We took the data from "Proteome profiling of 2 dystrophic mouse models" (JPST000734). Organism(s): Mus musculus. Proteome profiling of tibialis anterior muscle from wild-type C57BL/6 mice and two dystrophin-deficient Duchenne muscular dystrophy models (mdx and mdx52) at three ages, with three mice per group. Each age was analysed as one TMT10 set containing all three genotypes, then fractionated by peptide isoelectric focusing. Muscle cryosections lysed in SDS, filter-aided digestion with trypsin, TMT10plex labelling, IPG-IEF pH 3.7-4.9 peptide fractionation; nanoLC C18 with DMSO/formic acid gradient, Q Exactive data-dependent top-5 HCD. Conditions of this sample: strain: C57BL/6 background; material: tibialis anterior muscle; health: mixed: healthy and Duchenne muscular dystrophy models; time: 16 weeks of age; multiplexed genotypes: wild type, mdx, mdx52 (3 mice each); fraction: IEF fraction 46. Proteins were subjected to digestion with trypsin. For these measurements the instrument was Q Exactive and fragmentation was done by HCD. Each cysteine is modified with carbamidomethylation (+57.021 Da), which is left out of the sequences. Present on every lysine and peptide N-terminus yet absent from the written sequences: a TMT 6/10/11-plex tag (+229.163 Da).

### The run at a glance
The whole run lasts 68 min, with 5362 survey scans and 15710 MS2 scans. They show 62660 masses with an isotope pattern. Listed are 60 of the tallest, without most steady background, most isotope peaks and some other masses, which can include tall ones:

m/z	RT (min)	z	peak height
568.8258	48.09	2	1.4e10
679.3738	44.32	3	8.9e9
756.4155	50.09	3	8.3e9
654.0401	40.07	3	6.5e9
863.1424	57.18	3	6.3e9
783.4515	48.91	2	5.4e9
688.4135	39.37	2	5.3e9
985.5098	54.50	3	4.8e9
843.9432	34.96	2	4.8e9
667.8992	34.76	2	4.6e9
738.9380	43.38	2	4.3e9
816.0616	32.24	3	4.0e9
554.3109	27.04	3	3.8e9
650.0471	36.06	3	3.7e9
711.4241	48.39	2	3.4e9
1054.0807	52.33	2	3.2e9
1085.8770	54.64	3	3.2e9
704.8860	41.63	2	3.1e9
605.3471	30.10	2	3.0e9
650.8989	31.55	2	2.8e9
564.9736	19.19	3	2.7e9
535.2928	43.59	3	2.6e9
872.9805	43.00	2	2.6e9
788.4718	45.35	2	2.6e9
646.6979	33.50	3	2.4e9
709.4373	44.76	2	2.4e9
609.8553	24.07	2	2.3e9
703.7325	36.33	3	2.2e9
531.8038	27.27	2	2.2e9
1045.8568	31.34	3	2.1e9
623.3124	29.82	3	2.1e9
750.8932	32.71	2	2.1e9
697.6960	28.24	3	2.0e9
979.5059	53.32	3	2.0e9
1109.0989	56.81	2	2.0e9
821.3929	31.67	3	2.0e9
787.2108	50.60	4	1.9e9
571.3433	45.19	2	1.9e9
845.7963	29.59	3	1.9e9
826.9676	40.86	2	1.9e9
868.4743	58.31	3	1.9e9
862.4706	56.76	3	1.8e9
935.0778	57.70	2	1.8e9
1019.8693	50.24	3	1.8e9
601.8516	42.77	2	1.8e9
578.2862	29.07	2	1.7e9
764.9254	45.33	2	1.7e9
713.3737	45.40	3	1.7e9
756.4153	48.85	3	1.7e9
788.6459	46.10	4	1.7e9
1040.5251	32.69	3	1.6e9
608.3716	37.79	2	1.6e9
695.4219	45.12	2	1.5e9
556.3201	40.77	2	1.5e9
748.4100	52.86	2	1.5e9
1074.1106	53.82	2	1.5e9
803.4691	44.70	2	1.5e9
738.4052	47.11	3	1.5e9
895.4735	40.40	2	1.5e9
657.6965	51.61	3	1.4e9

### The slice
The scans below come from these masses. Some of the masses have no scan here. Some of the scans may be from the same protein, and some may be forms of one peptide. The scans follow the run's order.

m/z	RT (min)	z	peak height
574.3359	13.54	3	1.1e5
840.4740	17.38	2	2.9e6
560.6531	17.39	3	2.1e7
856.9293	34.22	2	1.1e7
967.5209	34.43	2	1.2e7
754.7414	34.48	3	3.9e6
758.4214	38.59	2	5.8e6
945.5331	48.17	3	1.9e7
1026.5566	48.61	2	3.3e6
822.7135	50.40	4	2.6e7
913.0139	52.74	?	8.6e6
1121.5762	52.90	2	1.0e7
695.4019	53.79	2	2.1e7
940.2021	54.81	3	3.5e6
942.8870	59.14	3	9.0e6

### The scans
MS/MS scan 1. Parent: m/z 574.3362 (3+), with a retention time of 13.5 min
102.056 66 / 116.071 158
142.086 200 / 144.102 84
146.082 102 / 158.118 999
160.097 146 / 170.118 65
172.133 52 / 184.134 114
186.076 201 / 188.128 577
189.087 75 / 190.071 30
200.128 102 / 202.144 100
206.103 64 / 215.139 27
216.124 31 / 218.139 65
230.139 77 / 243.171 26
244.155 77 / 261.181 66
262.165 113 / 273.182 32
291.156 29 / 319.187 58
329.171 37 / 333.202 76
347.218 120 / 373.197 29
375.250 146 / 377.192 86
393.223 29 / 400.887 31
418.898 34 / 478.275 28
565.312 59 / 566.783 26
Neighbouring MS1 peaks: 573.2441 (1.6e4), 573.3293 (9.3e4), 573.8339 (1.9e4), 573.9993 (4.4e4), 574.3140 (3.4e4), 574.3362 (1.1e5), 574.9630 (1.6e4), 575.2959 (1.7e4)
Explained peaks: -
Call: no reliable match

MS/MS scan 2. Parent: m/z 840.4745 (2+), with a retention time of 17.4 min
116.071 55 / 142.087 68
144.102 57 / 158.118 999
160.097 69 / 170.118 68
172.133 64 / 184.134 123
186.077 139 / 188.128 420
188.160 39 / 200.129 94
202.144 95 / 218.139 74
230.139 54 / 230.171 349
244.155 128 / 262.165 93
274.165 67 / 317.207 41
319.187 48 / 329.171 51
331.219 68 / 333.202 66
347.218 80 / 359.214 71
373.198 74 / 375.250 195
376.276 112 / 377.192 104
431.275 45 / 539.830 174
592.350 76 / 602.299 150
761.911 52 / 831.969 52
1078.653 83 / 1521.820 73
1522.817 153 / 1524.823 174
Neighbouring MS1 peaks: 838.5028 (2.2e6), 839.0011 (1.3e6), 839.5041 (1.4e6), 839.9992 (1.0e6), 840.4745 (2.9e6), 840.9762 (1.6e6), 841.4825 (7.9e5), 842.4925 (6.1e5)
Explained peaks: 376.276 is y1+ +K; 592.350 is y3+ +SE; 1078.653 is y5+ +KE; 539.830 is y5++; 359.214 is b1+ +E; 602.299 is b3+ +QD; 331.219 is a1+; 831.969 is prec-NH3++; 230.171 is cleaved tag
Call: EQDKESEK [secure]
Protein: Vesicle transport protein SEC20 (Bnip1, Q6QD59)

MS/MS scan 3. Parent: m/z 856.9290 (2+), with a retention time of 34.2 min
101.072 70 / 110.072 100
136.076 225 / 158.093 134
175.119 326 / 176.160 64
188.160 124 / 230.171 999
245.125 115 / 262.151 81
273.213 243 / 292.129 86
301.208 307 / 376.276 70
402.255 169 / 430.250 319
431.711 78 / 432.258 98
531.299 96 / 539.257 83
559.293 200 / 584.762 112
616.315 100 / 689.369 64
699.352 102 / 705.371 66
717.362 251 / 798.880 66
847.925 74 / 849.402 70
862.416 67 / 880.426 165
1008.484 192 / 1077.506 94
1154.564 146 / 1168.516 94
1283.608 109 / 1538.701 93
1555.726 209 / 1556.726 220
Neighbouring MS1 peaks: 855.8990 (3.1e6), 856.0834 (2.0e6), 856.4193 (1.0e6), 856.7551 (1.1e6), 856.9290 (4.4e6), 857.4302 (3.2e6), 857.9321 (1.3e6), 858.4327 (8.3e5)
Explained peaks: 175.119 is y1+ +R; 262.151 is y2+ +S; 432.258 is y4+ +AV; 705.371 is y6+ +CI; 1154.564 is y10+; 1283.608 is y11+ +E; 301.208 is b1+ +A; 430.250 is b2+ +E; 559.293 is b3+ +E; 616.315 is b4+ +G; 717.362 is b5+ +T; 880.426 is b6+ +Y; 1008.484 is b7+ +Q; 1168.516 is b8+ +C; 158.093 is y1-NH3+; 245.125 is y2-NH3+; 699.352 is b5-H2O+; 862.416 is b6-H2O+; 273.213 is a1+; 402.255 is a2+; 531.299 is a3+; 689.369 is a5+; 847.925 is prec-H2O++; 292.129 is internal YQ; 101.072 is immonium Q; 136.076 is immonium Y; 230.171 is cleaved tag
Call: AEEGTYQCIAVSR [secure]
Protein: Hemicentin-2 (Hmcn2, A2AJ76)

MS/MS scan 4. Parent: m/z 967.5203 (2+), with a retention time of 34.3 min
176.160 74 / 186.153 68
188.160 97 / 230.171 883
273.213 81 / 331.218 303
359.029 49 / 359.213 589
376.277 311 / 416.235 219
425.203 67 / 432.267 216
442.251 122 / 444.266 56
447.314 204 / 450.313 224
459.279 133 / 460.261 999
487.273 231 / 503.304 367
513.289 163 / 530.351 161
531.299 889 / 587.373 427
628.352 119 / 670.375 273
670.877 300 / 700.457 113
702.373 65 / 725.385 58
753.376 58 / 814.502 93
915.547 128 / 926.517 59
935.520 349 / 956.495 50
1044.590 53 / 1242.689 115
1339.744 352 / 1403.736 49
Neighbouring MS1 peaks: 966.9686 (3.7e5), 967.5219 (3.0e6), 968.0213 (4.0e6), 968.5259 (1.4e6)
Explained peaks: 376.277 is y1+ +K; 447.314 is y2+ +A; 1403.736 is y11+; 702.373 is y11++; 359.213 is b1+ +E; 460.261 is b2+ +T; 531.299 is b3+ +A; 628.352 is b4+ +P; 530.351 is y3-CH4SO+; 587.373 is y4-CH4SO+; 700.457 is y5-CH4SO+; 814.502 is y6-CH4SO+; 915.547 is y7-CH4SO+; 1044.590 is y8-CH4SO+; 1242.689 is y10-CH4SO+; 1339.744 is y11-CH4SO+; 670.375 is y11-CH4SO++; 442.251 is b2-H2O+; 513.289 is b3-H2O+; 331.218 is a1+; 432.267 is a2+; 503.304 is a3+; 935.520 is prec-CH4SO++; 425.203 is internal PPTE; 230.171 is cleaved tag; 670.877 is y11-CH4SO++ isotope
Call: ETAPPTETNLGM[Oxidation]AK [probable]
Protein: Microtubule-associated protein 4 (Map4, P27546)

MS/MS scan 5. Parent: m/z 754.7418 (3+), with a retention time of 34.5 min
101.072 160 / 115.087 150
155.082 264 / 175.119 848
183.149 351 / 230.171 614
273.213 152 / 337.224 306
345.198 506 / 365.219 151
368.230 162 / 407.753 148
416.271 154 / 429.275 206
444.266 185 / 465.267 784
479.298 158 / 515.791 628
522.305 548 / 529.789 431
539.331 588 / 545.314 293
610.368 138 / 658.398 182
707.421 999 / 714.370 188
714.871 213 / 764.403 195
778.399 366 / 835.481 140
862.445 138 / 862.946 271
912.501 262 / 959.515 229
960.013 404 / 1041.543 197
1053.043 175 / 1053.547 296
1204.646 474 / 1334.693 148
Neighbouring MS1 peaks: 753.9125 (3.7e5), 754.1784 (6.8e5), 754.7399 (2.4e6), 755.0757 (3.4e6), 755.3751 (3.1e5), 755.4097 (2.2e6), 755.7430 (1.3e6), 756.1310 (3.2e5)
Explained peaks: 175.119 is y1+ +R; 539.331 is y5+; 610.368 is y6+ +A; 707.421 is y7+ +P; 835.481 is y8+ +Q; 1204.646 is y12+; 959.515 is y18++; 345.198 is b1+ +D; 444.266 is b2+ +V; 545.314 is b3+ +T; 658.398 is b4+ +L; 407.753 is b5++ +R; 465.267 is b6++ +D; 529.789 is b7++ +E; 714.370 is b11++; 778.399 is b12++ +Q; 862.445 is b14++ +PA; 368.230 is y3-NH3+; 522.305 is y5-NH3+; 912.501 is b6-NH3+; 1041.543 is b7-NH3+; 416.271 is a2+; 155.082 is internal PG; 365.219 is internal PGPI; 101.072 is immonium Q; 230.171 is cleaved tag; 714.871 is b11++ isotope; 862.946 is b14++ isotope; 960.013 is y18++ isotope
Call: DVTLRDEPGSQQPAPGPIR [secure]
Protein: Methenyltetrahydrofolate synthase domain-containing protein (Mthfsd, D3Z4L1)

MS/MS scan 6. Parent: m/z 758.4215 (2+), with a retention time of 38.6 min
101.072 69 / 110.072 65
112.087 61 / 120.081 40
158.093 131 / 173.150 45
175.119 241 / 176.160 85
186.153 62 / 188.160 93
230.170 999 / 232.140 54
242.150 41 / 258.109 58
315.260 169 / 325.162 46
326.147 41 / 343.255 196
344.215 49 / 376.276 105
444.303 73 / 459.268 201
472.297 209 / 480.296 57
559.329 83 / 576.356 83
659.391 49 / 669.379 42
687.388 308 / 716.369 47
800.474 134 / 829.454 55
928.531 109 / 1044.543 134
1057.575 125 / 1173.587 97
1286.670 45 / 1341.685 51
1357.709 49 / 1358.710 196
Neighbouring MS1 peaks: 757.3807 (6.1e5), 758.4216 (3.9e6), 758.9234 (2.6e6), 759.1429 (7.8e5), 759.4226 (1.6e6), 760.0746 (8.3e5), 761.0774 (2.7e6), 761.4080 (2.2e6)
Explained peaks: 175.119 is y1+ +R; 232.140 is y2+ +G; 459.268 is y4+ +VQ; 716.369 is y6+ +QE; 829.454 is y7+ +L; 1044.543 is y9+ +SQ; 1173.587 is y10+ +E; 343.255 is b1+ +L; 472.297 is b2+ +E; 559.329 is b3+ +S; 687.388 is b4+ +Q; 800.474 is b5+ +L; 928.531 is b6+ +Q; 1057.575 is b7+ +E; 158.093 is y1-NH3+; 669.379 is b4-H2O+; 315.260 is a1+; 444.303 is a2+; 659.391 is a4+; 242.150 is internal QL; 258.109 is internal QE; 101.072 is immonium Q; 112.087 is immonium R-NH3; 230.170 is cleaved tag
Call: LESQLQEVQGR [secure]
Protein: Myosin-14 (Myh14, Q6URW6)

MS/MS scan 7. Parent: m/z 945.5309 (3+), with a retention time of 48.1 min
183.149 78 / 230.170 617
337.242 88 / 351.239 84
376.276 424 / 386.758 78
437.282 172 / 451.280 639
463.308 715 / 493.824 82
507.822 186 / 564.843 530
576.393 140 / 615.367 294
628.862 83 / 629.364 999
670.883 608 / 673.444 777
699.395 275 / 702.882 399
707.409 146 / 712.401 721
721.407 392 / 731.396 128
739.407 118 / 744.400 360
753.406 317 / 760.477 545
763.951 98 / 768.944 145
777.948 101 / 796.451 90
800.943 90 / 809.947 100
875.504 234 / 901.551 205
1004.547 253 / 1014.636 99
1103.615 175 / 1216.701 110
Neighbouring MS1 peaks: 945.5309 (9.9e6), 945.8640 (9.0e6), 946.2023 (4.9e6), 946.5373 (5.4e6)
Explained peaks: 376.276 is y1+ +K; 463.308 is y2+ +S; 576.393 is y3+ +L; 673.444 is y4+ +P; 760.477 is y5+ +S; 875.504 is y6+ +D; 1004.547 is y7+ +E; 1103.615 is y8+ +V; 1216.701 is y9+ +I; 351.239 is b2++ +NK; 386.758 is b3++ +A; 901.551 is b4+ +E; 451.280 is b4++; 1014.636 is b5+ +I; 507.822 is b5++; 564.843 is b6++ +N; 629.364 is b7++ +E; 702.882 is b8++ +M[Oxidation]; 753.406 is b9++ +T; 809.947 is b10++ +I; 707.409 is y11-NH3++; 744.400 is b9-H2O++; 800.943 is b10-H2O++; 230.170 is cleaved tag
Call: NKAEINEM[Oxidation]TIIVEDSPLSK [secure]
Protein: Kelch-like protein 31 (Klhl31, Q8BWA5)

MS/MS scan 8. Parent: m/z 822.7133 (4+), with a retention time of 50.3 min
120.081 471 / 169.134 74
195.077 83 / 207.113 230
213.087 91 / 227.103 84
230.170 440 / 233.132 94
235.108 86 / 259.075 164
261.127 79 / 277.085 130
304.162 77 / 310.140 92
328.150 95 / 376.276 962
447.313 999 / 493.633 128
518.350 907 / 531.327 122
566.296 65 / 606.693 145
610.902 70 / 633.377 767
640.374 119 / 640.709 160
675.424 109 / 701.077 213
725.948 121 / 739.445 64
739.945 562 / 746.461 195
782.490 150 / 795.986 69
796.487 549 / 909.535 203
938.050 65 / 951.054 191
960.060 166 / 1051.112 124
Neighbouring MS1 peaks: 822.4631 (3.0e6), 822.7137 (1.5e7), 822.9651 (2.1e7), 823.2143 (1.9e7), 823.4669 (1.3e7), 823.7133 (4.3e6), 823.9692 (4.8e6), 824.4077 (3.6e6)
Explained peaks: 376.276 is y1+ +K; 447.313 is y2+ +A; 518.350 is y3+ +A; 633.377 is y4+ +D; 746.461 is y5+ +L; 610.902 is b4++; 675.424 is b5++ +E; 739.945 is b6++ +E; 493.633 is b6+++; 796.487 is b7++ +I; 531.327 is b7+++; 909.535 is b9++ +PE; 606.693 is b9+++; 960.060 is b10++ +T; 640.374 is b10+++; 951.054 is b10-H2O++; 1051.112 is b12-H2O++; 207.113 is internal SF-CO; 227.103 is internal PE; 233.132 is internal M[Oxidation]L-CO; 235.108 is internal SF; 259.075 is internal EM[Oxidation]-H2O; 261.127 is internal M[Oxidation]L; 277.085 is internal EM[Oxidation]; 310.140 is internal PET-H2O; 328.150 is internal PET; 120.081 is immonium F; 230.170 is cleaved tag; 640.709 is b10+++ isotope
Call: FKKEEEIPETISFEM[Oxidation]LDAAK [secure]
Protein: Protein FAM162A (Fam162a, Q9D6U8)

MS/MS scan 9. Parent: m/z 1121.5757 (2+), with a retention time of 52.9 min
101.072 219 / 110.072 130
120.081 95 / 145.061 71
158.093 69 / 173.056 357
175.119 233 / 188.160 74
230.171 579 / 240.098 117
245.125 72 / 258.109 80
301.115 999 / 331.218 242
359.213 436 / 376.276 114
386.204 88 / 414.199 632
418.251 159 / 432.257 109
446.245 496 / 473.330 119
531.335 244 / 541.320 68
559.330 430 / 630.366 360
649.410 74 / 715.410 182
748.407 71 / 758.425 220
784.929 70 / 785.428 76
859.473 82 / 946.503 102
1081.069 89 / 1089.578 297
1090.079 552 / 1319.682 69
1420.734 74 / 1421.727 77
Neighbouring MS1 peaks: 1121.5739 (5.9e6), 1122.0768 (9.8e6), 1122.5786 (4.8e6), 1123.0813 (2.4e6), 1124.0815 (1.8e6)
Explained peaks: 175.119 is y1+ +R; 432.257 is y4+ +GIS; 359.213 is b1+ +E; 446.245 is b2+ +S; 559.330 is b3+ +L; 630.366 is b4+ +A; 758.425 is b5+ +Q; 859.473 is b6+ +T; 946.503 is b7+ +S; 158.093 is y1-NH3+; 245.125 is y2-NH3+; 715.410 is y7-CH4SO+; 1319.682 is y13-CH4SO+; 1420.734 is y14-CH4SO+; 541.320 is b3-H2O+; 331.218 is a1+; 418.251 is a2+; 531.335 is a3+; 1089.578 is prec-CH4SO++; 101.072 is immonium Q; 230.171 is cleaved tag; 1090.079 is prec-CH4SO++ isotope; 1421.727 is y14-CH4SO+ isotope
Call: ESLAQTSSSITESLM[Oxidation]GISR [secure]
Protein: Vesicle transport protein SEC20 (Bnip1, Q6QD59)

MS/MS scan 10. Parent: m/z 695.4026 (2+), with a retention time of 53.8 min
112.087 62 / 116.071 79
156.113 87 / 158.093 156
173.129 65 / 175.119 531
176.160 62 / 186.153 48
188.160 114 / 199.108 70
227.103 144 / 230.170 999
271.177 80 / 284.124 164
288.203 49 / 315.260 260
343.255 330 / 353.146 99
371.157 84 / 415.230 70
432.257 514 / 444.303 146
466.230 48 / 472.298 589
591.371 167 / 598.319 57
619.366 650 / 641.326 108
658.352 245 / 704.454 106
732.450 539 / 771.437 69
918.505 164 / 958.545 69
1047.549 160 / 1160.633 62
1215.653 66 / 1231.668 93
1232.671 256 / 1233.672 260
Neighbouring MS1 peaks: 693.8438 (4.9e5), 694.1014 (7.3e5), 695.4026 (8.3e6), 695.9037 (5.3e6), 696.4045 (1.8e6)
Explained peaks: 175.119 is y1+ +R; 288.203 is y2+ +L; 432.257 is y4+ +GS; 658.352 is y6+ +PE; 771.437 is y7+ +L; 918.505 is y8+ +F; 1047.549 is y9+ +E; 343.255 is b1+ +L; 472.298 is b2+ +E; 619.366 is b3+ +F; 732.450 is b4+ +L; 958.545 is b6+ +PE; 158.093 is y1-NH3+; 271.177 is y2-NH3+; 415.230 is y4-NH3+; 641.326 is y6-NH3+; 315.260 is a1+; 444.303 is a2+; 591.371 is a3+; 704.454 is a4+; 199.108 is internal PE-CO; 227.103 is internal PE; 284.124 is internal PEG; 371.157 is internal PEGS; 112.087 is immonium R-NH3; 230.170 is cleaved tag
Call: LEFLPEGSLR [secure]
Protein: Hemicentin-2 (Hmcn2, A2AJ76)

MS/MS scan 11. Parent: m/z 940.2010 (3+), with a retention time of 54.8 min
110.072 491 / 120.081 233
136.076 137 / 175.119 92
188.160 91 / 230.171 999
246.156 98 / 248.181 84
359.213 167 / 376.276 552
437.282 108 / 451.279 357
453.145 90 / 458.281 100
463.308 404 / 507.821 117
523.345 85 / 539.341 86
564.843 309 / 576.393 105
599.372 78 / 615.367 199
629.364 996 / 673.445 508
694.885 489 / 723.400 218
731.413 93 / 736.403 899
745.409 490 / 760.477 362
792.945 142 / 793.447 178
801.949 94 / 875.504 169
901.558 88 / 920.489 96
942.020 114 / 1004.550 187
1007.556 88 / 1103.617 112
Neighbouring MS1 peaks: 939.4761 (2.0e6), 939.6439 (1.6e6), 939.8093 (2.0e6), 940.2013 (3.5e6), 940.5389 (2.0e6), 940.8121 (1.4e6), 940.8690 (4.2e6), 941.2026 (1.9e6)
Compared with scan 7, this peptide measures about 15.99 Da lighter. The peaks in common include scan 7's y1+, y2+, y3+, y4+, y5+, y6+, y7+ and y8+. Shifted by that mass, divided by the ion's charge: scan 7's b8++ to 694.885, b9++ to 745.409, b10++ to 801.949.
Explained peaks: 376.276 is y1+ +K; 463.308 is y2+ +S; 576.393 is y3+ +L; 673.445 is y4+ +P; 760.477 is y5+ +S; 875.504 is y6+ +D; 1004.550 is y7+ +E; 1103.617 is y8+ +V; 901.558 is b4+; 451.279 is b4++; 507.821 is b5++ +I; 564.843 is b6++ +N; 629.364 is b7++ +E; 694.885 is b8++ +M; 745.409 is b9++ +T; 801.949 is b10++ +I; 736.403 is b9-H2O++; 792.945 is b10-H2O++; 230.171 is cleaved tag; 793.447 is b10-H2O++ isotope
Call: NKAEINEMTIIVEDSPLSK [secure]
Protein: Kelch-like protein 31 (Klhl31, Q8BWA5)

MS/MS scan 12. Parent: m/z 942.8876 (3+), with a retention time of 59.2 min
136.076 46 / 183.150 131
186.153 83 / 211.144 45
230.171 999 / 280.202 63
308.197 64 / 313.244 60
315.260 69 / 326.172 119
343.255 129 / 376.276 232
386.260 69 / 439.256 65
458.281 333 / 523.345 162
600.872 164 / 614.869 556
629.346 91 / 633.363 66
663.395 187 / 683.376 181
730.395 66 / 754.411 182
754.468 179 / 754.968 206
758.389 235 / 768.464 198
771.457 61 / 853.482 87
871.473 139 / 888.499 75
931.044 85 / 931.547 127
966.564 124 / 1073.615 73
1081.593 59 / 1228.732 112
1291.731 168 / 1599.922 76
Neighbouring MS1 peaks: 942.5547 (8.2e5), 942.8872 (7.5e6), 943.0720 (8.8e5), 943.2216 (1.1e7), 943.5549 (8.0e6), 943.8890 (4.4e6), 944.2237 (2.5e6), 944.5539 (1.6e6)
Explained peaks: 376.276 is y1+ +K; 523.345 is y2+ +F; 683.376 is y3+ +C; 754.411 is y4+ +A; 853.482 is y5+ +V; 966.564 is y6+ +L; 1081.593 is y7+ +D; 1291.731 is y9+ +PI; 771.457 is y16+++; 343.255 is b1+ +L; 458.281 is b2+ +D; 629.346 is b4+ +GN; 758.389 is b5+ +E; 871.473 is b6+ +I; 1228.732 is b7+ +K; 614.869 is b7++; 663.395 is b8++ +P; 768.464 is b10++ +PI; 931.044 is b13++ +PID; 315.260 is a1+; 730.395 is a5+; 183.150 is internal PI-CO; 211.144 is internal PI; 308.197 is internal PPI; 326.172 is internal PID; 439.256 is internal IPID; 633.363 is internal PPIPID; 230.171 is cleaved tag; 931.547 is b13++ isotope
Call: LDGNEIKPPIPIDLVACFK [secure]
Protein: Keratocan (Kera, O35367)

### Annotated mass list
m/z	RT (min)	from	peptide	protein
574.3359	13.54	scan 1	not assigned	-
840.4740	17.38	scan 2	EQDKESEK	Bnip1
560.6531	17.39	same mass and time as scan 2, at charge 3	EQDKESEK	Bnip1
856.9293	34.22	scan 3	AEEGTYQCIAVSR	Hmcn2
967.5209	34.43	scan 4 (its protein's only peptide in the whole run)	ETAPPTETNLGM[Oxidation]AK	Map4 (rests on one peptide)
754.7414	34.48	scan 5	DVTLRDEPGSQQPAPGPIR	Mthfsd
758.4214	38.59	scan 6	LESQLQEVQGR	Myh14
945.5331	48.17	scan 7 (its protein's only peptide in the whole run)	NKAEINEM[Oxidation]TIIVEDSPLSK	Klhl31 (rests on one peptide)
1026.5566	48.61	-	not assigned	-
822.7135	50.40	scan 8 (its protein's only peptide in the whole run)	FKKEEEIPETISFEM[Oxidation]LDAAK	Fam162a (rests on one peptide)
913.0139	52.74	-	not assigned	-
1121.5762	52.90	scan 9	ESLAQTSSSITESLM[Oxidation]GISR	Bnip1
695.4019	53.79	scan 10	LEFLPEGSLR	Hmcn2
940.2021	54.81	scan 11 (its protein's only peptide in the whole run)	NKAEINEMTIIVEDSPLSK	Klhl31 (rests on one peptide)
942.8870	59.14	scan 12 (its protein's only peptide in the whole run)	LDGNEIKPPIPIDLVACFK	Kera (rests on one peptide)

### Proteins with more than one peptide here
- Scans 2 and 9: 2 peptides of Vesicle transport protein SEC20 (Bnip1, Q6QD59). These scans cover residues 67-74 and 129-147 of its 228 residues.
- Scans 3 and 10: 2 peptides of Hemicentin-2 (Hmcn2, A2AJ76). These scans cover residues 490-502 and 3754-3763 of its 5100 residues.